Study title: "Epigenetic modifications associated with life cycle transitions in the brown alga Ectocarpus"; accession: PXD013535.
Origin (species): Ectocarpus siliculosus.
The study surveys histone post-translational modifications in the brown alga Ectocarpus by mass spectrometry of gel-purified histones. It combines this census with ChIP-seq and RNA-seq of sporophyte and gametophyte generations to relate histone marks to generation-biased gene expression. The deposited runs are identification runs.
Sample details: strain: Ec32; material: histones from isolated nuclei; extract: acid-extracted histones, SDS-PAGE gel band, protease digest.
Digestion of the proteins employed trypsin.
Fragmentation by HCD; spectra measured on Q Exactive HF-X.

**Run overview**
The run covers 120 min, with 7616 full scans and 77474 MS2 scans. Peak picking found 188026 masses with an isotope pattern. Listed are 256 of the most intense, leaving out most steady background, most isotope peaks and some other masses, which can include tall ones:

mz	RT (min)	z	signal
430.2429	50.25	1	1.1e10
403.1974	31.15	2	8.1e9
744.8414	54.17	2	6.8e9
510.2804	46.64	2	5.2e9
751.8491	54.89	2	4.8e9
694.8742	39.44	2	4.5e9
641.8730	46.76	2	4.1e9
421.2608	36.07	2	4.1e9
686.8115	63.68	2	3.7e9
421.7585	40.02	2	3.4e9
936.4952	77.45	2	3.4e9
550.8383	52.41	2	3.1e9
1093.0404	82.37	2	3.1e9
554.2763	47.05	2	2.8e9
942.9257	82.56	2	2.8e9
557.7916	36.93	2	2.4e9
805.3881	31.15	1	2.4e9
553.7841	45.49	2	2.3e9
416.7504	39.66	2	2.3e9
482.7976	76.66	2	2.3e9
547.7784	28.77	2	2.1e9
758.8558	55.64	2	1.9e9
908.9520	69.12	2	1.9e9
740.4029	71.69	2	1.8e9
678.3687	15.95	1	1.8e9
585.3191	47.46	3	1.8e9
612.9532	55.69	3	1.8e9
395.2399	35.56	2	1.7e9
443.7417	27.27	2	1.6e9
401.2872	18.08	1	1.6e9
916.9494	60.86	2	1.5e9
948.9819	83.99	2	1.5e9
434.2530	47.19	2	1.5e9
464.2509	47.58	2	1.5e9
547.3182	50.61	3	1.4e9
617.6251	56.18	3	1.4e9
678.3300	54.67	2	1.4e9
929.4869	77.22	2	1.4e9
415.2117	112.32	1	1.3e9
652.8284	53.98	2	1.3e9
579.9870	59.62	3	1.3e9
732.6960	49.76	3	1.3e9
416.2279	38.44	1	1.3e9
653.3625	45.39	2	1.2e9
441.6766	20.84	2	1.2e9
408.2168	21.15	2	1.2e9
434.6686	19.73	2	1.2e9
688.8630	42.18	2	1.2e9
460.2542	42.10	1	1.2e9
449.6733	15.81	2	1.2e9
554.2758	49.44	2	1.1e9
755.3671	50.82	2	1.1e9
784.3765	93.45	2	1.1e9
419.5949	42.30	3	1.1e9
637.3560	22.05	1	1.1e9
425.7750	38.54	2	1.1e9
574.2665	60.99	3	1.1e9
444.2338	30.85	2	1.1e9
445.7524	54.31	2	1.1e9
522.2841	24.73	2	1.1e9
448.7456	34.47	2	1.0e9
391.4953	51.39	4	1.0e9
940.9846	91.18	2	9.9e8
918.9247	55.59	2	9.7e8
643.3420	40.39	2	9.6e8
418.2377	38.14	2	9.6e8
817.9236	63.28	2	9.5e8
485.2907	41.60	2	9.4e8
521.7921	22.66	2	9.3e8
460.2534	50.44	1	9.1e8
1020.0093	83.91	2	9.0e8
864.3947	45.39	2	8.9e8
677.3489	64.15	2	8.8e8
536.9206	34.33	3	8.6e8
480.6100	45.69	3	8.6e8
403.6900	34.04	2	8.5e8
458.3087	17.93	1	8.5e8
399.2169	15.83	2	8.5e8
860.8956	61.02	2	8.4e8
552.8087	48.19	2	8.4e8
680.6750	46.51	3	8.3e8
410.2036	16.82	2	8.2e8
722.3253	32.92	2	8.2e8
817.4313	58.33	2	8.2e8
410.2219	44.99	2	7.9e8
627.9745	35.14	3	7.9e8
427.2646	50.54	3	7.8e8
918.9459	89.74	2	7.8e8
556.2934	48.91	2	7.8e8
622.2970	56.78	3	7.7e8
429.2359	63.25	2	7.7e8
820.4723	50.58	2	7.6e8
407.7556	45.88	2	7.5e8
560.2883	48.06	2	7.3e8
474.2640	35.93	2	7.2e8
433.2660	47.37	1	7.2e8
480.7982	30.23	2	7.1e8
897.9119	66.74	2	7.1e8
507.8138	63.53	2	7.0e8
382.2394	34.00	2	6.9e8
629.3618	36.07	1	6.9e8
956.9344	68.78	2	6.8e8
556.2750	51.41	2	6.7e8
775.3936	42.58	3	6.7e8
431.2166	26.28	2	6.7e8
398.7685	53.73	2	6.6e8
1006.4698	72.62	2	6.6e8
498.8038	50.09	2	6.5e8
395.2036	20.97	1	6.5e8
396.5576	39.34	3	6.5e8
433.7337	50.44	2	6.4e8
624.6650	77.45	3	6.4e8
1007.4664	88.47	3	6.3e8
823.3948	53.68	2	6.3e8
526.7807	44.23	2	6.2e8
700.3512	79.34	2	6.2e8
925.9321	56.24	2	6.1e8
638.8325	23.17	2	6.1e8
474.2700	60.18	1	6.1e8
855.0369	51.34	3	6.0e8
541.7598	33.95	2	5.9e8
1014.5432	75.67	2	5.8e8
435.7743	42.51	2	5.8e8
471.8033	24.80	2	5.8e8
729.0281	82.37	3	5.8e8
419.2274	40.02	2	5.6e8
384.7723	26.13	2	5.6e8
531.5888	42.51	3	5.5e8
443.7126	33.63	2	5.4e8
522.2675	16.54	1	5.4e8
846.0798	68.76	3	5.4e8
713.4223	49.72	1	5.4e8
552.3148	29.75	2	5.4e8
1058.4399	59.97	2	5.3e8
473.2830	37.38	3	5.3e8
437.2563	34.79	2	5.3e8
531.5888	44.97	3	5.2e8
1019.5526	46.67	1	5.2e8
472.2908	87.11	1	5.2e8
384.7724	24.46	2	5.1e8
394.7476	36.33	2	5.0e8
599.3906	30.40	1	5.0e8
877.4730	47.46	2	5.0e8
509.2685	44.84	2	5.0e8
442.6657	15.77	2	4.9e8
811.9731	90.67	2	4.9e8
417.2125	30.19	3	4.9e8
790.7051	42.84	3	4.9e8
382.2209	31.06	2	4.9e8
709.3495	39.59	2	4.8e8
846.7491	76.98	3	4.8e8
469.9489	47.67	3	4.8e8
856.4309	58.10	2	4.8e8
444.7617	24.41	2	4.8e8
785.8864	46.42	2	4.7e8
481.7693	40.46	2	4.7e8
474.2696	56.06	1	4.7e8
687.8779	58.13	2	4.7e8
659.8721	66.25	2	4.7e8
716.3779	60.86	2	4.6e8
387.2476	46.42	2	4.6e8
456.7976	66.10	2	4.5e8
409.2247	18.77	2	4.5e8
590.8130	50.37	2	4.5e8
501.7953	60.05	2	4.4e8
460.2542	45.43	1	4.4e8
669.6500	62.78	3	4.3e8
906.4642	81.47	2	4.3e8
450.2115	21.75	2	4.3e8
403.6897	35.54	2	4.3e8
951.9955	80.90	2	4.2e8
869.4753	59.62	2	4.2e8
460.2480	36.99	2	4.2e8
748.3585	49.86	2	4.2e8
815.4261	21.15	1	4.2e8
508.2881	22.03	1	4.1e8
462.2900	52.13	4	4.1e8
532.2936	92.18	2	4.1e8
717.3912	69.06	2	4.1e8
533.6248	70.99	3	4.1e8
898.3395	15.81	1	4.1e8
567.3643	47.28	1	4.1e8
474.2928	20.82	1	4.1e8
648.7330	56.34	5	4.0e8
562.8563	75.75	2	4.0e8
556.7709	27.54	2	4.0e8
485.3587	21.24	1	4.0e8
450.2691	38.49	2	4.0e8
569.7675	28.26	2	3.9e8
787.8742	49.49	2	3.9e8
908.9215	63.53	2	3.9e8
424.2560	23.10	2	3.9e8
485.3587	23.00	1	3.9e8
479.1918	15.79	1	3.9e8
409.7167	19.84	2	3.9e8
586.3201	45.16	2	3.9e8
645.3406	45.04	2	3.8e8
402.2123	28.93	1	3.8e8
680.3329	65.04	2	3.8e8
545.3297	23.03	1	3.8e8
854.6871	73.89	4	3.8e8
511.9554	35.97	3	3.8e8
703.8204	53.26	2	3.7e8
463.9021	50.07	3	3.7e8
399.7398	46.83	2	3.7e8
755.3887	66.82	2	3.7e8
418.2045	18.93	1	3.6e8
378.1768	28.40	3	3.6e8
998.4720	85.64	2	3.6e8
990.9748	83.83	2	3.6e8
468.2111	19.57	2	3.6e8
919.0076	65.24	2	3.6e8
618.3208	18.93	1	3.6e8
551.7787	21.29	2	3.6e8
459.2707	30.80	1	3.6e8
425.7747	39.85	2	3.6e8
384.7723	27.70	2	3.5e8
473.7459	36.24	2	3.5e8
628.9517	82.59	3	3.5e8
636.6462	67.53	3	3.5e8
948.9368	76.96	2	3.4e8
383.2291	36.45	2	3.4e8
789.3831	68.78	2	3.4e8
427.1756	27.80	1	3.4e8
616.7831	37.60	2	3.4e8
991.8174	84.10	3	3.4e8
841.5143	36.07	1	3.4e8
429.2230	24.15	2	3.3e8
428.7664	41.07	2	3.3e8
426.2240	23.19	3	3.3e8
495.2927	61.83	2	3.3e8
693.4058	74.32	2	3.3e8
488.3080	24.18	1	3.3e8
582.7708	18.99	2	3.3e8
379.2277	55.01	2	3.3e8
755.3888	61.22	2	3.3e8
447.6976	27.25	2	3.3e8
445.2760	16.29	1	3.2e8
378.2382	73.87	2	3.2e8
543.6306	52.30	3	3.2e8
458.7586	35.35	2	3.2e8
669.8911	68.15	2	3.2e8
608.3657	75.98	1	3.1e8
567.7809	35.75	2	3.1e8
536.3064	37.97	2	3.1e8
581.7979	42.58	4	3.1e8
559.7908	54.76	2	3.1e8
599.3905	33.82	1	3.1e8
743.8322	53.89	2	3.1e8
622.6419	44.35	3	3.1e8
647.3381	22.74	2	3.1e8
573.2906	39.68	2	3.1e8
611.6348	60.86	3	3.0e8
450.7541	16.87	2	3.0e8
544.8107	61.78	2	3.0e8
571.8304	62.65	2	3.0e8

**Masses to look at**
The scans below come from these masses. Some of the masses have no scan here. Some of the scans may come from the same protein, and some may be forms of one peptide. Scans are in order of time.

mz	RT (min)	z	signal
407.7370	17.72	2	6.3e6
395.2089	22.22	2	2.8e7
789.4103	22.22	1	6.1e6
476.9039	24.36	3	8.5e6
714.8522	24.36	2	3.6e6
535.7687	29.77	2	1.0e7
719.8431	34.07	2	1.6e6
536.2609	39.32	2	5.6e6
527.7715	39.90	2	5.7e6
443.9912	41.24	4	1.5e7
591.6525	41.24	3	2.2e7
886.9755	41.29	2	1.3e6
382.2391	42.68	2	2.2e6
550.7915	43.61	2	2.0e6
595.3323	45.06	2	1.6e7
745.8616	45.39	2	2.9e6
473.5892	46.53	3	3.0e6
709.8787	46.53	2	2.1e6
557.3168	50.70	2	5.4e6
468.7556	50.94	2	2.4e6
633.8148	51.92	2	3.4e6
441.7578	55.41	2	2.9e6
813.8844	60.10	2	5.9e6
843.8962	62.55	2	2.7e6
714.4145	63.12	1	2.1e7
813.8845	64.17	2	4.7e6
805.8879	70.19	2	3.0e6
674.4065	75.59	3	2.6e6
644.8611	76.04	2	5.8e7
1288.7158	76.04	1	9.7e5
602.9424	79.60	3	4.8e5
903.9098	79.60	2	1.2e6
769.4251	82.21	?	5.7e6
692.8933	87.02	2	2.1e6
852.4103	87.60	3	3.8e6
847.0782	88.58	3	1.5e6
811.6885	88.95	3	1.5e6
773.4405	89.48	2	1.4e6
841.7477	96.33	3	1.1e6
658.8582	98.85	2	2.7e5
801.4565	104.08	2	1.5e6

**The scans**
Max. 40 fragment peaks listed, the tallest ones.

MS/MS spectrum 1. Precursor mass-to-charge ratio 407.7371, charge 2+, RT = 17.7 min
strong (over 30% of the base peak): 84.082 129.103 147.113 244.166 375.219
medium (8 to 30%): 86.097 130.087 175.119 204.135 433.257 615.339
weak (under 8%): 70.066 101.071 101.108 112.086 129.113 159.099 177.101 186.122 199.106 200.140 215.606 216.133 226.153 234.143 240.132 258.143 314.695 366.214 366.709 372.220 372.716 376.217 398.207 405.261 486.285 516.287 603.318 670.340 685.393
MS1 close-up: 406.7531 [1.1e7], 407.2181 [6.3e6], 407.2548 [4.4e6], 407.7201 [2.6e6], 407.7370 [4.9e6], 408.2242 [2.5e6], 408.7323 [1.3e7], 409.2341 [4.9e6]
Candidates, best first:
1. AKELEPK, likely
From: 6-phosphogluconate dehydrogenase, decarboxylating (Esi_0159_0020, D7FLC9), if the peptide is right
Labelled peaks:
mz,ion
129.103,y1-H2O
84.082,K-NH3 immonium
147.113,y1
244.166,y2
130.087,y1-NH3
86.097,L/I immonium
615.339,y5
70.066,P immonium
372.220,y6^2
101.108,K immonium
200.140,b2
226.153,y2-H2O

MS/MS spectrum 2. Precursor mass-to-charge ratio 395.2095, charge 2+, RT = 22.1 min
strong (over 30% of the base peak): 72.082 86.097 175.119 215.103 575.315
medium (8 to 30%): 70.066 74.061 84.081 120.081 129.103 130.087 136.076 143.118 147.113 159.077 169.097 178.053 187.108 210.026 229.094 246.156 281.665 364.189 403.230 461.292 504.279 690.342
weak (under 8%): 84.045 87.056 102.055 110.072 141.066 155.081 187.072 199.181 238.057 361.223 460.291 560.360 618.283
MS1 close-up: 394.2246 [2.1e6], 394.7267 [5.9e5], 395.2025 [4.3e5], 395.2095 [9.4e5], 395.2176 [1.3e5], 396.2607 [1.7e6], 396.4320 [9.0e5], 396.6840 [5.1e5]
Candidates, best first:
1. VDATVER, near certain
From: 6-phosphogluconate dehydrogenase, decarboxylating (Esi_0159_0020, D7FLC9)
Labelled peaks:
mz,ion
72.082,V immonium
575.315,y5
215.103,b2
175.119,y1
187.108,a2
690.342,y6
504.279,y4
159.077,internal-DA-CO
403.230,y3
74.061,T immonium
187.072,internal-DA
102.055,E immonium
84.045,E-H2O immonium

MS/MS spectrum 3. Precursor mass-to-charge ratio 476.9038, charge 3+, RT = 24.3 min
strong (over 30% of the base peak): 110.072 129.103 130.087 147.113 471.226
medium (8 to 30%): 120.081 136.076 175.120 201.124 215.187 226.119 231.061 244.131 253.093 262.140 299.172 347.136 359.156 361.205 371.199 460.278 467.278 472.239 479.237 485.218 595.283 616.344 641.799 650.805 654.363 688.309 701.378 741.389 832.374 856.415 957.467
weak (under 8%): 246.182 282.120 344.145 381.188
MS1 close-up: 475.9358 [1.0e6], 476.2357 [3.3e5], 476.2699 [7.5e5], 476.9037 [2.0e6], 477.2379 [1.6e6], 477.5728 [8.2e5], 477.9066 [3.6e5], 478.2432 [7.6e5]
Candidates, best first:
1. KDDLTDSGHVVDK, near certain
From: 6-phosphogluconate dehydrogenase, decarboxylating (Esi_0159_0020, D7FLC9)
Labelled peaks:
mz,ion
129.103,y1-H2O
147.113,y1
110.072,H immonium
130.087,y1-NH3
471.226,prec-NH3^3
371.199,y7^2
262.140,y2
361.205,y3
485.218,b9^2
299.172,y5^2
460.278,y4
957.467,y9
856.415,y8
226.119,b2-H2O
688.309,b6
231.061,internal-DD
244.131,b2
741.389,y7
479.237,y9^2
641.799,b12^2
650.805,y12^2
359.156,b3
472.239,b4
832.374,b8
654.363,y6
344.145,internal-DDL
282.120,internal-SGH
381.188,internal-SGHV

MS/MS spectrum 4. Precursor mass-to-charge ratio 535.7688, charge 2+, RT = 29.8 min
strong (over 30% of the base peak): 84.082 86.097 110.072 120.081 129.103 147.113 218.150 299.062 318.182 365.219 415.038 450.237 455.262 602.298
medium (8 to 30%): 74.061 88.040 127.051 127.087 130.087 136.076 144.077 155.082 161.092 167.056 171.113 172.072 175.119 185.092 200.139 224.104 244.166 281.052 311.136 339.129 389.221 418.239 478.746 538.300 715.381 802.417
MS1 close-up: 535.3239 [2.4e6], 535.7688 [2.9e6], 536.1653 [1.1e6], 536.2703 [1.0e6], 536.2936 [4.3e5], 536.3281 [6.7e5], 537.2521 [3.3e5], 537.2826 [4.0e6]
Candidates, best first:
1. NGPSLM[+15.9949]PGGPK, near certain
From: 6-phosphogluconate dehydrogenase, decarboxylating (Esi_0159_0020, D7FLC9)
Labelled peaks:
mz,ion
450.237,y9^2
129.103,y1-H2O
455.262,y5
147.113,y1
86.097,L/I immonium
602.298,y6
84.082,K-NH3 immonium
802.417,y8
244.166,y2
715.381,y7
172.072,b2
418.239,y9-CH4SO^2
130.087,y1-NH3
144.077,a2
339.129,b4-NH3
538.300,y6-CH4SO
478.746,y10^2

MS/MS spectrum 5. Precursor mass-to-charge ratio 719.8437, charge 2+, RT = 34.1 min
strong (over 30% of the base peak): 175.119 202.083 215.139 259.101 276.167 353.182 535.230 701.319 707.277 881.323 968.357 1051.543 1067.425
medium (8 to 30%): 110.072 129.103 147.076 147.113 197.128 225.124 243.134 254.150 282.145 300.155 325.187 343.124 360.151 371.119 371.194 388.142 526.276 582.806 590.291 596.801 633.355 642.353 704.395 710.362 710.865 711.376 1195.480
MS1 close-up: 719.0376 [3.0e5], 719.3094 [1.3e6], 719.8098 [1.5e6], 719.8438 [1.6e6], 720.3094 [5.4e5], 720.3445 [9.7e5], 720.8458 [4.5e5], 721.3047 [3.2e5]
Candidates, best first:
1. SNGEPSYASGQLTK, very likely
From: Peptidyl-prolyl cis-trans isomerase (Esi_0019_0186, D8LHC5)
Labelled peaks:
mz,ion
1051.543,y10
202.083,b2
259.101,b3
526.276,y10^2
129.103,y1-H2O
147.113,y1
704.395,y7
633.355,y6
371.119,b4-NH3

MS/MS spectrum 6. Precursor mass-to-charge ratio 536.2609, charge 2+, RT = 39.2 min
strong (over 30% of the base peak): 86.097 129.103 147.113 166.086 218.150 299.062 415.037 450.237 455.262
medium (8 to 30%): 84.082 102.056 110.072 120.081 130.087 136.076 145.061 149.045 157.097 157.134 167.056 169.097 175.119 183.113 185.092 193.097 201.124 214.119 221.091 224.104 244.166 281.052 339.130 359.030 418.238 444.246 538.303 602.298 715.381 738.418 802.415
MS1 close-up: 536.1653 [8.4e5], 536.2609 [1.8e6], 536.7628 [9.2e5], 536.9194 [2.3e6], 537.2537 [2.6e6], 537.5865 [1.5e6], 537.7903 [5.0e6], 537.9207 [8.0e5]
Compared with scan 4, the neutral mass is about 0.98 Da heavier. The peaks in common include scan 4's y1, y2, y5, y6, y7, y8 and y9^2.
Candidates, best first:
1. N[+0.9840]GPSLM[+15.9949]PGGPK, near certain
From: 6-phosphogluconate dehydrogenase, decarboxylating (Esi_0159_0020, D7FLC9)
Labelled peaks:
mz,ion
450.237,y9^2
129.103,y1-H2O
455.262,y5
86.097,L/I immonium
147.113,y1
602.298,y6
802.415,y8
84.082,K-NH3 immonium
715.381,y7
418.238,y9-CH4SO^2
130.087,y1-NH3
244.166,y2
339.130,b4-H2O
538.303,y6-CH4SO
738.418,y8-CH4SO
145.061,a2

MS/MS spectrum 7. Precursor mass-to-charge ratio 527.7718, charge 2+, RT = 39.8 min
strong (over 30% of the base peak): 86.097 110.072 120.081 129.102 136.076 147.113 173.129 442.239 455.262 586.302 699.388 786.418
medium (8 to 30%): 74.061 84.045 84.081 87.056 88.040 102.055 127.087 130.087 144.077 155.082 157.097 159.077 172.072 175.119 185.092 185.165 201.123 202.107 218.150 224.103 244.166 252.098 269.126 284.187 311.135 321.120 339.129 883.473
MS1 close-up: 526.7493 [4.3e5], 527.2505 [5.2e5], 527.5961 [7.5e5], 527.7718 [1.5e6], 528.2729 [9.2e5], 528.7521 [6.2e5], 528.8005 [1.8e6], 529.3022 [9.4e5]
Relative to scan 4, the neutral mass is about 15.99 Da lighter. Recurring here: that scan's b2, y1, y2 and y5. Shifted by that mass, divided by the ion's charge: that scan's y6 to 586.302, y7 to 699.388, y8 to 786.418, y9^2 to 442.239.
Candidates, best first:
1. NGPSLMPGGPK, near certain
From: 6-phosphogluconate dehydrogenase, decarboxylating (Esi_0159_0020, D7FLC9)
Labelled peaks:
mz,ion
86.097,L/I immonium
455.262,y5
129.102,y1-H2O
442.239,y9^2
586.302,y6
173.129,internal-SL-CO
786.418,y8
699.388,y7
147.113,y1
201.123,internal-SL
84.081,K-NH3 immonium
185.092,internal-PS
339.129,b4-NH3
883.473,y9
130.087,y1-NH3
244.166,y2
157.097,internal-PS-CO
172.072,b2
144.077,a2
155.082,internal-GP
127.087,internal-GP-CO
87.056,a1
252.098,b3-NH3
269.126,b3

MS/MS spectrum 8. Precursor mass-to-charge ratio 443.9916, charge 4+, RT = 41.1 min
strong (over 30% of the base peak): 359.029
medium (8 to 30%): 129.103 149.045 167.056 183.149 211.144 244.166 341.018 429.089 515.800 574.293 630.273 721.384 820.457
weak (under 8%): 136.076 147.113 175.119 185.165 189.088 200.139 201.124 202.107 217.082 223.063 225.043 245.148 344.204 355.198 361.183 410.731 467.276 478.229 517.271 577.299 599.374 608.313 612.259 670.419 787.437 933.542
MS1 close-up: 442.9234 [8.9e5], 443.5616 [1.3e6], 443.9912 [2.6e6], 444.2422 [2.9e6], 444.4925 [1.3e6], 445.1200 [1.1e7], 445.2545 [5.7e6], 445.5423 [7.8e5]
Candidates, best first:
1. AKEEGDLPLVGYKEPK, near certain
From: 6-phosphogluconate dehydrogenase, decarboxylating (Esi_0159_0020, D7FLC9)
Labelled peaks:
mz,ion
630.273,b6
129.103,y1-H2O
515.800,y9^2
721.384,y6
244.166,y2
820.457,y7
344.204,y9^3
147.113,y1
478.229,internal-GYKE
933.542,y8
467.276,y8^2
200.139,b2
410.731,y7^2
355.198,y3-H2O
612.259,b6-H2O
136.076,Y immonium
Probably mixed in: AHGGVSVFGGVGER, charge 3, m/z 443.56; its peaks: y1 175.119, y3 361.183, y5 517.271, y6 574.293, b7 608.313

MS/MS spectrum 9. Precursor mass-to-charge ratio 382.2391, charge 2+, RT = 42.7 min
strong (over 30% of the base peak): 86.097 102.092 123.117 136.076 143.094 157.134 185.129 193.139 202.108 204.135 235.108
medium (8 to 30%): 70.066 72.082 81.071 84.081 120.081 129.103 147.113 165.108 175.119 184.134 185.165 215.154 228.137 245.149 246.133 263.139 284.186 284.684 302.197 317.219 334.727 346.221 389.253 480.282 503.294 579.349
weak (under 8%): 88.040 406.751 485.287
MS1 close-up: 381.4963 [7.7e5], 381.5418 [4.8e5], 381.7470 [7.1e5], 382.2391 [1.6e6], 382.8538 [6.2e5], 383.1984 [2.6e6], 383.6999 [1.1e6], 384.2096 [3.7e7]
Candidates, best first:
1. ALVYIGK, very likely
From: Peptidyl-prolyl cis-trans isomerase (Esi_0019_0186, D8LHC5)
Labelled peaks:
mz,ion
86.097,L/I immonium
157.134,a2
204.135,y2
136.076,Y immonium
185.129,b2
72.082,V immonium
317.219,y3
129.103,y1-H2O
579.349,y5
480.282,y4
263.139,internal-VY
84.081,K-NH3 immonium
147.113,y1

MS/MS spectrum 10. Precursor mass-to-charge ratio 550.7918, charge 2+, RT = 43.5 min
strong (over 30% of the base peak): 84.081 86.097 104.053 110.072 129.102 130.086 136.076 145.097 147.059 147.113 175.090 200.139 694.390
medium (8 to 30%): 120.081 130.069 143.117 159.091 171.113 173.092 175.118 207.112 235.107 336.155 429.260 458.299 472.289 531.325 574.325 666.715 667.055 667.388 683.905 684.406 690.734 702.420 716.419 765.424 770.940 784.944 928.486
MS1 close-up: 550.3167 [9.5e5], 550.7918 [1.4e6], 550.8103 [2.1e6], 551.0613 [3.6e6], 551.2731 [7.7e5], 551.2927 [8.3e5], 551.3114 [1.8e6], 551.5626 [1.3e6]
Candidates, best first:
1. TAYAYTVVGR, near certain
From: Heat shock protein 70-putative (Hsp, D7FNB5)
Labelled peaks:
mz,ion
136.076,Y immonium
694.390,y6
145.097,a2
765.424,y7
173.092,b2
175.118,y1
531.325,y5
928.486,y8
336.155,b3

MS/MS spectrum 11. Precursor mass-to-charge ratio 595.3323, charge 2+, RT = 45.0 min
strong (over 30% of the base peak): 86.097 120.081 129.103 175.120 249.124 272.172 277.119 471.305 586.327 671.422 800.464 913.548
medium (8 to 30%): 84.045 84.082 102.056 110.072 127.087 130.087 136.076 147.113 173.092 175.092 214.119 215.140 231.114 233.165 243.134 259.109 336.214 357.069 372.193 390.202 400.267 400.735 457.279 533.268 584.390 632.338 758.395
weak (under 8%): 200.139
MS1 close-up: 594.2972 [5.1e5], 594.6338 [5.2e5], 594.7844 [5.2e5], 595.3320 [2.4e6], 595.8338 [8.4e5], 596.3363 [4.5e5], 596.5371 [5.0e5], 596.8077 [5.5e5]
Candidates, best first:
1. EFIESLAKPR, near certain
From: 6-phosphogluconate dehydrogenase, decarboxylating (Esi_0159_0020, D7FLC9)
Labelled peaks:
mz,ion
86.097,L/I immonium
277.119,b2
800.464,y7
249.124,a2
671.422,y6
586.327,prec-H2O^2
471.305,y4
175.120,y1
272.172,y2
913.548,y8
120.081,F immonium
457.279,y8^2
584.390,y5
84.082,K-NH3 immonium
243.134,internal-IE
400.267,y3
259.109,b2-H2O
102.056,a1
372.193,b3-H2O
400.735,y7^2
336.214,y6^2
390.202,b3
84.045,E-H2O immonium
215.140,internal-IE-CO
200.139,internal-AK

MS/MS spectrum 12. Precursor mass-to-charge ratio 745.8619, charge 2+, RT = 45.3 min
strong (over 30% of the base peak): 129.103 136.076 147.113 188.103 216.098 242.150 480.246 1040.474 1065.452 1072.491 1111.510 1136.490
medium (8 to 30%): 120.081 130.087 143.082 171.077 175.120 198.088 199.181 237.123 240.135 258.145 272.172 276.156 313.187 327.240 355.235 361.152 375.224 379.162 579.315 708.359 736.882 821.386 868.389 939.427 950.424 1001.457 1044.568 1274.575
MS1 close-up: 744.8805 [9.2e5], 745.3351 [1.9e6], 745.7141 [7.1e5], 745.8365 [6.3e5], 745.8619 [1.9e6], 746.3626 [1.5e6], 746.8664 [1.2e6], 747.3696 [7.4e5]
Candidates, best first:
1. AGLIADENDM[+15.9949]QGLK, very likely
From: Heat shock protein 70-putative (Hsp, D7FNB5)
Labelled peaks:
mz,ion
242.150,b3
129.103,y1-H2O
1136.490,y10
147.113,y1
1065.452,y9
1072.491,y10-CH4SO
327.240,a4
1001.457,y9-CH4SO
355.235,b4
950.424,y8
130.087,y1-NH3
821.386,y7

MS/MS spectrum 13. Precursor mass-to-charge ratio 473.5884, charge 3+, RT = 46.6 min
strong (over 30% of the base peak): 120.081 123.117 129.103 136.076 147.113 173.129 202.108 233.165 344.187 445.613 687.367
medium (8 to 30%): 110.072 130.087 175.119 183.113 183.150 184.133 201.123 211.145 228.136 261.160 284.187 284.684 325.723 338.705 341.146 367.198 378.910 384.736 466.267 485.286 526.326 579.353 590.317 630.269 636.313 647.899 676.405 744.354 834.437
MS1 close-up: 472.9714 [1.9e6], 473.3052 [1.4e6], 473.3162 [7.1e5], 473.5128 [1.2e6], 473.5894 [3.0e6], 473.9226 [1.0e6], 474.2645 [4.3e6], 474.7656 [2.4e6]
Relative to scan 8, the neutral mass is about 354.19 Da lighter. Recurring here: scan 8's b6 and y1. Shifted by that mass, divided by the ion's charge: that scan's y6 to 367.198 (y3 here), y7 to 466.267 (y4 here), y8 to 579.353 (y5 here), y9^2 to 338.705 (y6^2 here).
Candidates, best first:
1. AKEEGDLPLVGYK, near certain
From: 6-phosphogluconate dehydrogenase, decarboxylating (Esi_0159_0020, D7FLC9)
Labelled peaks:
mz,ion
129.103,y1-H2O
147.113,y1
136.076,Y immonium
676.405,y6
466.267,y4
130.087,y1-NH3
338.705,y6^2
630.269,b6
183.113,b2-NH3
579.353,y5
367.198,y3

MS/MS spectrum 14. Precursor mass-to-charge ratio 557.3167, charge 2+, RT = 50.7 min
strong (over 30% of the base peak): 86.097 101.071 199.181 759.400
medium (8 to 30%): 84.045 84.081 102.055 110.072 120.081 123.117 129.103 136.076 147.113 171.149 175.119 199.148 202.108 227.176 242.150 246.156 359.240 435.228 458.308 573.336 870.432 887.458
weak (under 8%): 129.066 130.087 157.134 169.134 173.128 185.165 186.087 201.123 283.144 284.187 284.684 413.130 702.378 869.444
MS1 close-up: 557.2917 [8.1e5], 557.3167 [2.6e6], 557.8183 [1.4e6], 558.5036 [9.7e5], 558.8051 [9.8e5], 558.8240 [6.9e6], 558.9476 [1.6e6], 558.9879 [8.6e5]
Candidates, best first:
1. LLQGEDVLAR, near certain
From: Peptidyl-prolyl cis-trans isomerase (Esi_0019_0186, D8LHC5)
Labelled peaks:
mz,ion
86.097,L/I immonium
199.181,a2
759.400,y7
101.071,Q immonium
435.228,y8-H2O^2
887.458,y8
175.119,y1
227.176,b2
359.240,y3
84.045,E-H2O immonium
870.432,y8-NH3
246.156,y2
458.308,y4
573.336,y5
242.150,internal-LQ
102.055,E immonium
869.444,y8-H2O
702.378,y6
186.087,internal-QG

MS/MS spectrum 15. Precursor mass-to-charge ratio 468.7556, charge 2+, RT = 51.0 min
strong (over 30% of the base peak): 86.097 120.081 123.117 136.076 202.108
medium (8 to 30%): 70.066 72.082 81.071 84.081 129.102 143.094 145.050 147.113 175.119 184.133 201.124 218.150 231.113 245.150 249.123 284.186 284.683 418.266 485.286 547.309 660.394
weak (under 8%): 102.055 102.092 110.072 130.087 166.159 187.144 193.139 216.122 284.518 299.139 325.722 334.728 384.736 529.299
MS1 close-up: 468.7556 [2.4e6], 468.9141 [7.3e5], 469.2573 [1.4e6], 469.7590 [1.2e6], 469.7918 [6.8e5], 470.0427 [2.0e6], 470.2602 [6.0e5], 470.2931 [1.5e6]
Compared with scan 11, the neutral mass is about 253.15 Da lighter. Moved by the same mass: that scan's y3 to 147.113 (y1 here), y4 to 218.150 (y2 here), y6 to 418.266 (y4 here), y7 to 547.309 (y5 here), y8 to 660.394 (y6 here).
Candidates, best first:
1. EFIESLAK, near certain
From: 6-phosphogluconate dehydrogenase, decarboxylating (Esi_0159_0020, D7FLC9)
Labelled peaks:
mz,ion
86.097,L/I immonium
120.081,F immonium
129.102,y1-H2O
547.309,y5
249.123,a2
84.081,K-NH3 immonium
147.113,y1
418.266,y4
218.150,y2
201.124,y2-NH3
660.394,y6
102.055,a1
529.299,y5-H2O
130.087,y1-NH3

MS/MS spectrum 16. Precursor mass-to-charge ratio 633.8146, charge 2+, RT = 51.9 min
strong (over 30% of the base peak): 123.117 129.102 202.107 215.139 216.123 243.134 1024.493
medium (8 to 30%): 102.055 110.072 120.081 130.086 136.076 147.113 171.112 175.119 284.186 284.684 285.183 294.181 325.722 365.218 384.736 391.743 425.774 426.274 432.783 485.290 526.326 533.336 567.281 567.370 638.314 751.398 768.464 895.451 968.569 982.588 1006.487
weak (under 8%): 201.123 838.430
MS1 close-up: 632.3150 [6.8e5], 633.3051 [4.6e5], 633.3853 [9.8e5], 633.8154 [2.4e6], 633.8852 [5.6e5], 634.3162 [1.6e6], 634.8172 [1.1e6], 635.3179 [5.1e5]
Candidates, best first:
1. LEEGSLASDAFK, near certain
From: Peptidyl-prolyl cis-trans isomerase (Esi_0019_0186, D8LHC5)
Labelled peaks:
mz,ion
215.139,a2
243.134,b2
1024.493,y10
129.102,y1-H2O
120.081,F immonium
638.314,y6
895.451,y9
147.113,y1
567.281,y5
102.055,E immonium
365.218,y3
751.398,y7
130.086,y1-NH3
1006.487,y10-H2O
294.181,y2
201.123,internal-SL
838.430,y8

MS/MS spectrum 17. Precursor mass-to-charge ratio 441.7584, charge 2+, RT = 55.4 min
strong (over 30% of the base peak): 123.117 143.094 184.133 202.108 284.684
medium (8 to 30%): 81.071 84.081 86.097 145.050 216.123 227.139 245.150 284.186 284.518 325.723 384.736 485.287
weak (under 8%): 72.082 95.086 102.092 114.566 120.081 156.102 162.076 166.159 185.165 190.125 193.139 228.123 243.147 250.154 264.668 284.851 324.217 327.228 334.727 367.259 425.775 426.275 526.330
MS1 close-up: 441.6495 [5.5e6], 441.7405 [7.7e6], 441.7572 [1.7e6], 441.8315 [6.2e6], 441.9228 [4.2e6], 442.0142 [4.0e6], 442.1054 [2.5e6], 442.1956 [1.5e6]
Candidates, best first:
1. LVFGVYGK, toss-up
From: Peptidyl-prolyl cis-trans isomerase (Esi_0019_0186, D8LHC5), if the peptide is right
Labelled peaks:
mz,ion
84.081,K-NH3 immonium
86.097,L/I immonium
185.165,a2
72.082,V immonium
120.081,F immonium

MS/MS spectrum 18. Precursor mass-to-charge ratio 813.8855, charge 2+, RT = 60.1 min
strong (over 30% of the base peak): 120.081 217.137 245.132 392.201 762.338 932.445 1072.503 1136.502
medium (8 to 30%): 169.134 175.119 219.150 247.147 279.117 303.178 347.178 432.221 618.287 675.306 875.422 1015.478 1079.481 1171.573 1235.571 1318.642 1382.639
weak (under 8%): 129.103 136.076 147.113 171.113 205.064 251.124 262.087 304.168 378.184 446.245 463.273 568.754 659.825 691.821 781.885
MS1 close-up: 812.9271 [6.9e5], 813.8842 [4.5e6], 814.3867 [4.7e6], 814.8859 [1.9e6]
Candidates, best first:
1. IMFVGM[+15.9949]GISGGEEGAR, near certain
From: 6-phosphogluconate dehydrogenase, decarboxylating (Esi_0159_0020, D7FLC9)
Labelled peaks:
mz,ion
245.132,b2
762.338,y8
217.137,a2
1136.502,y12
392.201,b3
1072.503,y12-CH4SO
932.445,y10
120.081,F immonium
675.306,y7
219.150,internal-FV-CO
1235.571,y13
303.178,y3
175.119,y1
875.422,y9
1171.573,y13-CH4SO
1079.481,y11
618.287,y6
279.117,internal-MF
1382.639,y14
1015.478,y11-CH4SO
432.221,y4
1318.642,y14-CH4SO
247.147,internal-FV
304.168,internal-FVG
205.064,internal-GM[+15.9949]
691.821,y14^2
262.087,internal-GM[+15.9949]G
251.124,internal-MF-CO
378.184,internal-MFV
568.754,y12^2
659.825,y14-CH4SO^2
781.885,prec-CH4SO^2
171.113,internal-GI

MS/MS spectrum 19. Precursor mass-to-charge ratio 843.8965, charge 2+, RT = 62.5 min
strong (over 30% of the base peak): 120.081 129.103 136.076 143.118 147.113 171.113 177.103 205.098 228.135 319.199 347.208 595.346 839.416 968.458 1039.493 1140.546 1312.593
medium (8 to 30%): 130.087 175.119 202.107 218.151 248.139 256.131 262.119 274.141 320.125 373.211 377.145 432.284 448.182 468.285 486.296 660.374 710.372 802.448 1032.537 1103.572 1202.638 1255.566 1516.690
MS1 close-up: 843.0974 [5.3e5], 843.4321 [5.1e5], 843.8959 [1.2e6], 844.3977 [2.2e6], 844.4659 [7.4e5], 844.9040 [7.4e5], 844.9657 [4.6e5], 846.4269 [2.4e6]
Candidates, best first:
1. VAGFGDTAEEDYLTAK, near certain
From: Heat shock protein 70-putative (Hsp, D7FNB5)
Labelled peaks:
mz,ion
228.135,b3
120.081,F immonium
171.113,b2
1312.593,y12
177.103,internal-GF-CO
1039.493,y9
968.458,y8
319.199,y3
143.118,a2
1140.546,y10
147.113,y1
129.103,y1-H2O
136.076,Y immonium
205.098,internal-GF
595.346,y5
839.416,y7
218.151,y2
1255.566,y11
432.284,y4
710.372,y6
377.145,internal-GFGD
1516.690,y14
320.125,internal-FGD
130.087,y1-NH3
262.119,internal-GFG

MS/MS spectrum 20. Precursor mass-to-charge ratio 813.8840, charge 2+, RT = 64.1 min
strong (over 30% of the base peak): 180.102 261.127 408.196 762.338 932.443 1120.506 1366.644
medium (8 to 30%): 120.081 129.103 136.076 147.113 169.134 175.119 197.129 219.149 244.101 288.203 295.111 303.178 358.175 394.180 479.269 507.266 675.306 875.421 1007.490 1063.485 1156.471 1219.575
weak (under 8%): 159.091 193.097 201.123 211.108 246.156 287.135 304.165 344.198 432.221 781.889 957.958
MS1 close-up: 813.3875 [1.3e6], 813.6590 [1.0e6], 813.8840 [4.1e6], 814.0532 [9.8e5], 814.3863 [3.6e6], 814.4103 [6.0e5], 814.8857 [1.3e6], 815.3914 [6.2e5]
Same precursor as scan 18, but 4 min later. A modification may sit on another residue here, which would move the fragments between the two sites. The peaks in common include scan 18's y1, y3, y4, y7, y8, y9 and y10.
Candidates, best first:
1. IM[+15.9949]FVGMGISGGEEGAR, near certain
From: 6-phosphogluconate dehydrogenase, decarboxylating (Esi_0159_0020, D7FLC9)
Labelled peaks:
mz,ion
261.127,b2
1120.506,y12
932.443,y10
408.196,b3
762.338,y8
1366.644,y14
1219.575,y13
120.081,F immonium
175.119,y1
303.178,y3
1063.485,y11
675.306,y7
875.421,y9
394.180,internal-M[+15.9949]FV
479.269,a4
197.129,b2-CH4SO
295.111,internal-M[+15.9949]F
507.266,b4
432.221,y4
781.889,prec-CH4SO^2
246.156,y2
344.198,b3-CH4SO
201.123,internal-IS
304.165,internal-FVG

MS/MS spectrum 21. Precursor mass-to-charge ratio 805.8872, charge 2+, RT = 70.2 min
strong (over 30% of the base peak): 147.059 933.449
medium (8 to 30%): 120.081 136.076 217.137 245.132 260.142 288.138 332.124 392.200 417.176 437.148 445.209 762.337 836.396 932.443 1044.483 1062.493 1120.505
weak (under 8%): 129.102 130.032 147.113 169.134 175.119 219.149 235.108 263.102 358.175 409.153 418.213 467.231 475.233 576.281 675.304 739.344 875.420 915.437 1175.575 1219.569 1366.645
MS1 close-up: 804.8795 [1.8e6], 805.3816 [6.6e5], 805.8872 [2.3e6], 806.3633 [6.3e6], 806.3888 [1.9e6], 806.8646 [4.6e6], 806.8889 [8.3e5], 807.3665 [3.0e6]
Against scan 20, the neutral mass is about 15.99 Da lighter. The peaks in common include that scan's y1, y7, y8, y9, y10, y12, y13 and y14. Moved by the same mass: that scan's b2 to 245.132, b3 to 392.200.
Candidates, best first:
1. IMFVGMGISGGEEGAR, near certain
From: 6-phosphogluconate dehydrogenase, decarboxylating (Esi_0159_0020, D7FLC9)
Labelled peaks:
mz,ion
1120.505,y12
245.132,b2
932.443,y10
762.337,y8
217.137,a2
120.081,F immonium
392.200,b3
288.138,internal-VGM
1219.569,y13
675.304,y7
175.119,y1
875.420,y9
1366.645,y14

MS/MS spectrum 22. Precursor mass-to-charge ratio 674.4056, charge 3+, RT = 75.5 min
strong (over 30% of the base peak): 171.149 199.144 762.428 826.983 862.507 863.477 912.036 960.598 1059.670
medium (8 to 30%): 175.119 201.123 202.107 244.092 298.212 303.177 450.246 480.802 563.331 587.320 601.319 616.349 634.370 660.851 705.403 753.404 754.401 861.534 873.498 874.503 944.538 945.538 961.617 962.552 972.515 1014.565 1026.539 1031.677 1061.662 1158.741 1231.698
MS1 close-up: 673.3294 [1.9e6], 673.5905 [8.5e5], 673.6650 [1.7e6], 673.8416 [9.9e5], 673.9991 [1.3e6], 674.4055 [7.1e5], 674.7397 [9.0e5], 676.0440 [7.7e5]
Candidates, best first:
1. VVVAPRPGLAVVTGAALFGAR, near certain
From: Heat shock protein 70-putative (Hsp, D7FNB5)
Labelled peaks:
mz,ion
912.036,y19^2
863.477,y9
762.428,y8
171.149,a2
199.144,b2
960.598,b10
862.507,y18^2
1059.670,b11
826.983,y17^2
962.552,y10
175.119,y1
634.370,y6
450.246,y4
298.212,b3
563.331,y5
705.403,y7
945.538,y10-H2O 13C
944.538,y10-H2O
201.123,internal-VT
480.802,b10^2
1158.741,b12
303.177,y3
1031.677,a11

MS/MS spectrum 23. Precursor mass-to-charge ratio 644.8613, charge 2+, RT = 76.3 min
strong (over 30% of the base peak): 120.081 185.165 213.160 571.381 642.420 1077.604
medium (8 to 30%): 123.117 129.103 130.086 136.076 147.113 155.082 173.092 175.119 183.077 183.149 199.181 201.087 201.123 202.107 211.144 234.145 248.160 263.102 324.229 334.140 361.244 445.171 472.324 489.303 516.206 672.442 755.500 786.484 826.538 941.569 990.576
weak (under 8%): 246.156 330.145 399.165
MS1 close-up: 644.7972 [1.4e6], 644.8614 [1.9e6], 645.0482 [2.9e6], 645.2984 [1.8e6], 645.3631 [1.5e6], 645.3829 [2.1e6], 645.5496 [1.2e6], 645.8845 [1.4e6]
Candidates, best first:
1. EAFDALAPIITK, near certain
From: 6-phosphogluconate dehydrogenase, decarboxylating (Esi_0159_0020, D7FLC9)
Labelled peaks:
mz,ion
120.081,F immonium
571.381,y5
642.420,y6
173.092,a2
201.087,b2
129.103,y1-H2O
755.500,y7
445.171,b4-H2O
263.102,internal-FD
147.113,y1
826.538,y8
941.569,y9
334.140,internal-AFD
361.244,y3
183.077,b2-H2O
248.160,y2
211.144,internal-PI
130.086,y1-NH3
183.149,internal-PI-CO
516.206,b5-H2O
324.229,internal-PII
330.145,b3-H2O
Probably mixed in: VLSGFNSLLLAR, charge 2, m/z 645.38; its peaks: y1 175.119, b2 213.160, y2 246.156, y4 472.324, y6 672.442, y7 786.484, y9 990.576, y10 1077.604

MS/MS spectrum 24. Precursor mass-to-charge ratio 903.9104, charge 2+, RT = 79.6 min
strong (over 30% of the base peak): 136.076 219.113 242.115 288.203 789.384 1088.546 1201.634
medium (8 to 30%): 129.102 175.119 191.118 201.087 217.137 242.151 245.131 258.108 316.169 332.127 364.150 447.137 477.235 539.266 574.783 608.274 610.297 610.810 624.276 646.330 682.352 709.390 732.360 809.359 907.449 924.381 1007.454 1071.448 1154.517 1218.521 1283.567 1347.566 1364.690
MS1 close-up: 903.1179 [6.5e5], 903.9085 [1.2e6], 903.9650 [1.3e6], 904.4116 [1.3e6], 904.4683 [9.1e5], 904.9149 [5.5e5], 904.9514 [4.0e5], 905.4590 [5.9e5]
Candidates, best first:
1. AFLQEFFDNASGGM[+15.9949]TR, near certain
From: Heat shock protein 70-putative (Hsp, D7FNB5)
Labelled peaks:
mz,ion
219.113,b2
1071.448,y10
191.118,a2
175.119,y1
1218.521,y11
1007.454,y10-CH4SO
624.276,y6
1154.517,y11-CH4SO
924.381,y9
809.359,y8
1347.566,y12
1283.567,y12-CH4SO

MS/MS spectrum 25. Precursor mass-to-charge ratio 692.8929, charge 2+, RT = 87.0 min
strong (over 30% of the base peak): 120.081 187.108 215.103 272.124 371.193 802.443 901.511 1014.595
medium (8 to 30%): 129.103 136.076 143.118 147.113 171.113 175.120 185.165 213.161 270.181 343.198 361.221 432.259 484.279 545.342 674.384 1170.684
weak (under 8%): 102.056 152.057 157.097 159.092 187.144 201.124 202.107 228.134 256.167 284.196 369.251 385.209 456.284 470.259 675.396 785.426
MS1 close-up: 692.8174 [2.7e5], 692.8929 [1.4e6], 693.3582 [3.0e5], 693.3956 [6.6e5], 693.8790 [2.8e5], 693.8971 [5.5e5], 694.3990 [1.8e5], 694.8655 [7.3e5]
Candidates, best first:
1. DVGVLVQEIASVR, near certain
From: Heat shock protein 70-putative (Hsp, D7FNB5)
Labelled peaks:
mz,ion
272.124,b3
1014.595,y9
802.443,y7
901.511,y8
187.108,a2
371.193,b4
215.103,b2
343.198,a4
674.384,y6
129.103,internal-VG-CO
175.120,y1
1170.684,y11
484.279,b5
432.259,y4
545.342,y5
270.181,internal-GVL
361.221,y3
185.165,internal-VL-CO
213.161,internal-VL
228.134,internal-VQ
157.097,internal-VG
470.259,internal-LVQE
256.167,internal-VGV
102.056,E immonium
369.251,internal-VGVL
456.284,a5

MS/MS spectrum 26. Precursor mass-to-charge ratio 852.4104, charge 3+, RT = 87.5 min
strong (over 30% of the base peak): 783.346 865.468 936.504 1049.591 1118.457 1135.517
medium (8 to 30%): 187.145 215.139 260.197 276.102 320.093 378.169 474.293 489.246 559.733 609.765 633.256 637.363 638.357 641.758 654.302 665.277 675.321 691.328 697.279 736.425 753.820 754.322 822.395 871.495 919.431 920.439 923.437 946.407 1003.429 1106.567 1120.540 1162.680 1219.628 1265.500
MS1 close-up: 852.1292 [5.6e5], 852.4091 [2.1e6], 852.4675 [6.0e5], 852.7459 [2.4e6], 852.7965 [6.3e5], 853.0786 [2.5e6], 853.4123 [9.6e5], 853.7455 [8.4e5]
Candidates, best first:
1. M[+15.9949]VHNGVEYGDM[+15.9949]QLIAEVYDVLK, near certain
From: 6-phosphogluconate dehydrogenase, decarboxylating (Esi_0159_0020, D7FLC9)
Labelled peaks:
mz,ion
936.504,y8
1049.591,y9
783.346,b7
865.468,y7
1118.457,b10
946.407,b8
637.363,y5
654.302,b6
736.425,y6
1162.680,y10
697.279,b12^2
559.733,b10^2
754.322,b13^2 13C
633.256,b11^2
753.820,b13^2
1265.500,b11
474.293,y4
276.102,internal-M[+15.9949]Q
320.093,internal-GDM[+15.9949]
1003.429,b9
260.197,y2
378.169,internal-VYD

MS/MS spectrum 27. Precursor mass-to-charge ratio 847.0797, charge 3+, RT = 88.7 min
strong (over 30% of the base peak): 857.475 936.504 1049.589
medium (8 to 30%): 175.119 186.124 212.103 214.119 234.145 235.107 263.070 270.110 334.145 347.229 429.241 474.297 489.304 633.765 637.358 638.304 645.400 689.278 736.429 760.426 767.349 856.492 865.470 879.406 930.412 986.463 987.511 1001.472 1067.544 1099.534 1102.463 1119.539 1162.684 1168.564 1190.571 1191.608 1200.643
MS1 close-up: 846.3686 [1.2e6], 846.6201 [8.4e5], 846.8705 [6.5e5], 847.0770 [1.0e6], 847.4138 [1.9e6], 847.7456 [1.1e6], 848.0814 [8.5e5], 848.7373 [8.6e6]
Against scan 26, the neutral mass is about 15.99 Da lighter. The peaks in common include that scan's y4, y5, y6, y7, y8, y9 and y10. Shifted by that mass, divided by the ion's charge: that scan's b6 to 638.304, b7 to 767.349, b8 to 930.412, b10 to 1102.463, b12^2 to 689.278.
Candidates, best first:
1. MVHNGVEYGDM[+15.9949]QLIAEVYDVLK, near certain
From: 6-phosphogluconate dehydrogenase, decarboxylating (Esi_0159_0020, D7FLC9)
Labelled peaks:
mz,ion
936.504,y8
1049.589,y9
865.470,y7
767.349,b7
1102.463,b10
637.358,y5
930.412,b8
1162.684,y10
638.304,b6
736.429,y6
689.278,b12^2
474.297,y4
263.070,internal-DM[+15.9949]

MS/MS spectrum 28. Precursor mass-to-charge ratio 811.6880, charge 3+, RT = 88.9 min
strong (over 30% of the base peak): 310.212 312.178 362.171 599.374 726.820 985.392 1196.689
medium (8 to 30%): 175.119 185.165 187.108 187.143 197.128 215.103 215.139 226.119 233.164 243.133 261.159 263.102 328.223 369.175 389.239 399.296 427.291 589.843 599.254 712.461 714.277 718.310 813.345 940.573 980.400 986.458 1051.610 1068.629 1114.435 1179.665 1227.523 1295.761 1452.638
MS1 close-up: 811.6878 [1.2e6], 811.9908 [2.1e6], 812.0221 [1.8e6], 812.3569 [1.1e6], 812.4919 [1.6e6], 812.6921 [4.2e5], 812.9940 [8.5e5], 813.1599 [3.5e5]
Candidates, best first:
1. VDFLEDFDPGALEGDVDGDDHR, near certain
From: Heat shock protein 70-putative (Hsp, D7FNB5)
Labelled peaks:
mz,ion
726.820,y14^2
312.178,y2
362.171,b3
985.392,y9
1114.435,y10
215.139,internal-LE-CO
1452.638,y14
215.103,b2
599.254,y5
714.277,y6
1227.523,y11
233.164,internal-FL-CO
813.345,y7
263.102,y4-NH3^2
175.119,y1
226.119,internal-PGA
261.159,internal-FL
243.133,internal-LE
187.108,a2
718.310,y14-NH3^2

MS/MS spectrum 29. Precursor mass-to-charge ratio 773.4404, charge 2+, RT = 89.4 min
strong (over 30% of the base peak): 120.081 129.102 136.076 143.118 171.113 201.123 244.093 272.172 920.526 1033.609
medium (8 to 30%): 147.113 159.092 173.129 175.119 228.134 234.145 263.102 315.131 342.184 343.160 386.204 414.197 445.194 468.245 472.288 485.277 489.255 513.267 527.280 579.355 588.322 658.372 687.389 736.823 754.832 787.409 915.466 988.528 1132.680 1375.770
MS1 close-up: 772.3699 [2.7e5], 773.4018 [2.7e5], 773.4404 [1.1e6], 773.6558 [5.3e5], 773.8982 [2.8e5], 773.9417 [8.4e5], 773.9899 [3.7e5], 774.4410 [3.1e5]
Candidates, best first:
1. AVGGEVLPMIFVVSK, near certain
From: Heat shock protein 70-putative (Hsp, D7FNB5)
Labelled peaks:
mz,ion
920.526,y8
143.118,a2
120.081,F immonium
171.113,b2
1033.609,y9
129.102,y1-H2O
244.093,internal-GGE
414.197,b5
343.160,internal-VGGE
588.322,internal-PMIFV
1375.770,y13
1132.680,y10
687.389,internal-PMIFVV
513.267,b6
147.113,y1
489.255,internal-PMIF
579.355,y5
228.134,b3
342.184,internal-LPM
234.145,y2
386.204,a5

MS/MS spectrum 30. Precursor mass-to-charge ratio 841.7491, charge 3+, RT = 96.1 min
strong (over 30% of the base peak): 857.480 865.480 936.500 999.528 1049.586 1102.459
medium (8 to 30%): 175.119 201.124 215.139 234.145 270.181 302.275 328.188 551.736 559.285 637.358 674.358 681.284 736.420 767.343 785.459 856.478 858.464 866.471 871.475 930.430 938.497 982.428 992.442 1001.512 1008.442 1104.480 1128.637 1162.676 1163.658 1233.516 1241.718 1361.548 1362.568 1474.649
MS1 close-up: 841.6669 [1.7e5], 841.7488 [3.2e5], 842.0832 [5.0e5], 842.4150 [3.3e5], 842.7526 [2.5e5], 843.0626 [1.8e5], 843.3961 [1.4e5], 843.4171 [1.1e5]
Compared with scan 27, this peptide measures about 15.99 Da lighter. The peaks in common include scan 27's b8, b10, y5, y6, y7, y8, y9 and y10. Moved by the same mass, divided by the ion's charge: scan 27's b12^2 to 681.284.
Candidates, best first:
1. MVHNGVEYGDMQLIAEVYDVLK, very likely
From: 6-phosphogluconate dehydrogenase, decarboxylating (Esi_0159_0020, D7FLC9)
Labelled peaks:
mz,ion
936.500,y8
1049.586,y9
1102.459,b10
865.480,y7
1361.548,b12
637.358,y5
767.343,b7
1162.676,y10
551.736,b10^2
736.420,y6
930.430,b8
1474.649,b13
681.284,b12^2
328.188,internal-DVL
1233.516,b11

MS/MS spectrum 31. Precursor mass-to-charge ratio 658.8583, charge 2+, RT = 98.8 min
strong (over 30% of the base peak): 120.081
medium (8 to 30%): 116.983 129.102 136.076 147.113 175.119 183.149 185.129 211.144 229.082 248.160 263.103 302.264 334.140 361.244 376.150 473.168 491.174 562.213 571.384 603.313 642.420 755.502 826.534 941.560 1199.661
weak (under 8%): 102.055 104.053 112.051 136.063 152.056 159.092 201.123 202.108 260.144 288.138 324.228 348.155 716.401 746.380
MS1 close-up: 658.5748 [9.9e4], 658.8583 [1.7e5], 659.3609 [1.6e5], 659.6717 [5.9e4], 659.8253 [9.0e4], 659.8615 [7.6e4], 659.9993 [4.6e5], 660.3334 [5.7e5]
Compared with scan 23, the neutral mass is about 27.99 Da heavier. The peaks in common include scan 23's y1, y2, y3, y5, y6, y7, y8 and y9. Shifted by that mass: scan 23's b2 to 229.082.
Candidates, best first:
1. [+27.9949]-EAFDALAPIITK, very likely
From: 6-phosphogluconate dehydrogenase, decarboxylating (Esi_0159_0020, D7FLC9)
Labelled peaks:
mz,ion
120.081,F immonium
571.384,y5
642.420,y6
491.174,b4
129.102,y1-H2O
229.082,b2
263.103,internal-FD
941.560,y9
562.213,b5
755.502,y7
147.113,y1
334.140,internal-AFD
376.150,b3
248.160,y2
826.534,y8
211.144,internal-PI
361.244,y3
185.129,internal-AL
183.149,internal-PI-CO
473.168,b4-H2O
102.055,E immonium
348.155,a3
324.228,internal-PII

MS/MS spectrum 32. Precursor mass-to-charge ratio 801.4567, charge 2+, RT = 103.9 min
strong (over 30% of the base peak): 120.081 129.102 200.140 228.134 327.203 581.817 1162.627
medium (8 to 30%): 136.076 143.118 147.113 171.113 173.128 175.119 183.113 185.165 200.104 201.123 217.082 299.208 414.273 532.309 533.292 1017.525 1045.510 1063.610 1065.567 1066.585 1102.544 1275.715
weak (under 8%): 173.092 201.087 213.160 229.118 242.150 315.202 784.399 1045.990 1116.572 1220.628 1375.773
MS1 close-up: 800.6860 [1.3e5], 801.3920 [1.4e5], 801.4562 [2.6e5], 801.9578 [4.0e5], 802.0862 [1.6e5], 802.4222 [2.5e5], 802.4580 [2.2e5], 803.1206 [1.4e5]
Candidates, best first:
1. NLVLPPALVESFFR, very likely
From: Heat shock protein 70-putative (Hsp, D7FNB5)
Labelled peaks:
mz,ion
1162.627,y10
327.203,b3
120.081,F immonium
228.134,b2
581.817,y10^2
200.140,a2
1275.715,y11
175.119,y1
201.123,internal-VE-CO
217.082,internal-ES
299.208,a3
1065.567,y9
533.292,y9^2
185.165,internal-LV-CO
213.160,internal-LV
784.399,y6
229.118,internal-VE

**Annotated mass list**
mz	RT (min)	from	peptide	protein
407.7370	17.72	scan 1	AKELEPK (uncertain)	6-phosphogluconate dehydrogenase, decarboxylating (D7FLC9), if the peptide is right
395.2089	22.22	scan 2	VDATVER	6-phosphogluconate dehydrogenase, decarboxylating (D7FLC9)
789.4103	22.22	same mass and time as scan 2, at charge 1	VDATVER	6-phosphogluconate dehydrogenase, decarboxylating (D7FLC9)
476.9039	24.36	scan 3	KDDLTDSGHVVDK	6-phosphogluconate dehydrogenase, decarboxylating (D7FLC9)
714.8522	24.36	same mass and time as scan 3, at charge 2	KDDLTDSGHVVDK	6-phosphogluconate dehydrogenase, decarboxylating (D7FLC9)
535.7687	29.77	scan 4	NGPSLM[+15.9949]PGGPK	6-phosphogluconate dehydrogenase, decarboxylating (D7FLC9)
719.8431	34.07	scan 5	SNGEPSYASGQLTK	Peptidyl-prolyl cis-trans isomerase (D8LHC5)
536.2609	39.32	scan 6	N[+0.9840]GPSLM[+15.9949]PGGPK	6-phosphogluconate dehydrogenase, decarboxylating (D7FLC9)
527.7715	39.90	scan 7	NGPSLMPGGPK	6-phosphogluconate dehydrogenase, decarboxylating (D7FLC9)
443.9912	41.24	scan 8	AKEEGDLPLVGYKEPK	6-phosphogluconate dehydrogenase, decarboxylating (D7FLC9)
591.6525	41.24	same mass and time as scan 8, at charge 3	AKEEGDLPLVGYKEPK	6-phosphogluconate dehydrogenase, decarboxylating (D7FLC9)
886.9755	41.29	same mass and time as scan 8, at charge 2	AKEEGDLPLVGYKEPK	6-phosphogluconate dehydrogenase, decarboxylating (D7FLC9)
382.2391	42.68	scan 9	ALVYIGK	Peptidyl-prolyl cis-trans isomerase (D8LHC5)
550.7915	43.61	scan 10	TAYAYTVVGR	Hsp
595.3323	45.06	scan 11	EFIESLAKPR	6-phosphogluconate dehydrogenase, decarboxylating (D7FLC9)
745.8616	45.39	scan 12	AGLIADENDM[+15.9949]QGLK	Hsp
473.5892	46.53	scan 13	AKEEGDLPLVGYK	6-phosphogluconate dehydrogenase, decarboxylating (D7FLC9)
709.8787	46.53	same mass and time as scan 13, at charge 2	AKEEGDLPLVGYK	6-phosphogluconate dehydrogenase, decarboxylating (D7FLC9)
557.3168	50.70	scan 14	LLQGEDVLAR	Peptidyl-prolyl cis-trans isomerase (D8LHC5)
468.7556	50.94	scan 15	EFIESLAK	6-phosphogluconate dehydrogenase, decarboxylating (D7FLC9)
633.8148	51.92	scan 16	LEEGSLASDAFK	Peptidyl-prolyl cis-trans isomerase (D8LHC5)
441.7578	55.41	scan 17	LVFGVYGK (only a guess)	Peptidyl-prolyl cis-trans isomerase (D8LHC5), if the peptide is right
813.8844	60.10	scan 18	IMFVGM[+15.9949]GISGGEEGAR	6-phosphogluconate dehydrogenase, decarboxylating (D7FLC9)
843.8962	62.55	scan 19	VAGFGDTAEEDYLTAK	Hsp
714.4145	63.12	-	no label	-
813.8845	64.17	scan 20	IM[+15.9949]FVGMGISGGEEGAR	6-phosphogluconate dehydrogenase, decarboxylating (D7FLC9)
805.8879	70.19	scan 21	IMFVGMGISGGEEGAR	6-phosphogluconate dehydrogenase, decarboxylating (D7FLC9)
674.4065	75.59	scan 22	VVVAPRPGLAVVTGAALFGAR	Hsp
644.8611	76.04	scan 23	EAFDALAPIITK	6-phosphogluconate dehydrogenase, decarboxylating (D7FLC9)
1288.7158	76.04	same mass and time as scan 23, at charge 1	EAFDALAPIITK	6-phosphogluconate dehydrogenase, decarboxylating (D7FLC9)
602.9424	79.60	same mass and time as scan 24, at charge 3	AFLQEFFDNASGGM[+15.9949]TR	Hsp
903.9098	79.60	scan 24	AFLQEFFDNASGGM[+15.9949]TR	Hsp
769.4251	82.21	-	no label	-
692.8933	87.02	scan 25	DVGVLVQEIASVR	Hsp
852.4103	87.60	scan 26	M[+15.9949]VHNGVEYGDM[+15.9949]QLIAEVYDVLK	6-phosphogluconate dehydrogenase, decarboxylating (D7FLC9)
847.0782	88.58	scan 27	MVHNGVEYGDM[+15.9949]QLIAEVYDVLK	6-phosphogluconate dehydrogenase, decarboxylating (D7FLC9)
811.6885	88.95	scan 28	VDFLEDFDPGALEGDVDGDDHR	Hsp
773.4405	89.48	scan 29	AVGGEVLPMIFVVSK	Hsp
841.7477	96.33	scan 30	MVHNGVEYGDMQLIAEVYDVLK	6-phosphogluconate dehydrogenase, decarboxylating (D7FLC9)
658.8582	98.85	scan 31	[+27.9949]-EAFDALAPIITK	6-phosphogluconate dehydrogenase, decarboxylating (D7FLC9)
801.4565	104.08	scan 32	NLVLPPALVESFFR	Hsp

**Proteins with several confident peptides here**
- Scans 2, 3, 4, 6, 7, 8, 11, 13, 15, 18, 20, 21, 23, 26, 27, 30 and 31: 10 peptides of 6-phosphogluconate dehydrogenase, decarboxylating (Esi_0159_0020, D7FLC9). These scans cover residues 47-79, 131-169, 194-215 and 252-264 of its 496 residues. Scan 1 may belong here too.
- Scans 5, 9, 14 and 16: 4 peptides of Peptidyl-prolyl cis-trans isomerase (Esi_0019_0186, D8LHC5). These scans cover residues 45-58, 144-153, 166-177 and 182-188 of its 215 residues. Scan 17 may belong here too.
- Scans 10, 12, 19, 22, 24, 25, 28, 29 and 32: 9 peptides of Heat shock protein 70-putative (Hsp, D7FNB5). These scans cover residues 17-26, 67-82, 123-137, 186-199, 274-289, 357-370, 424-444, 540-552 and 595-616 of its 638 residues.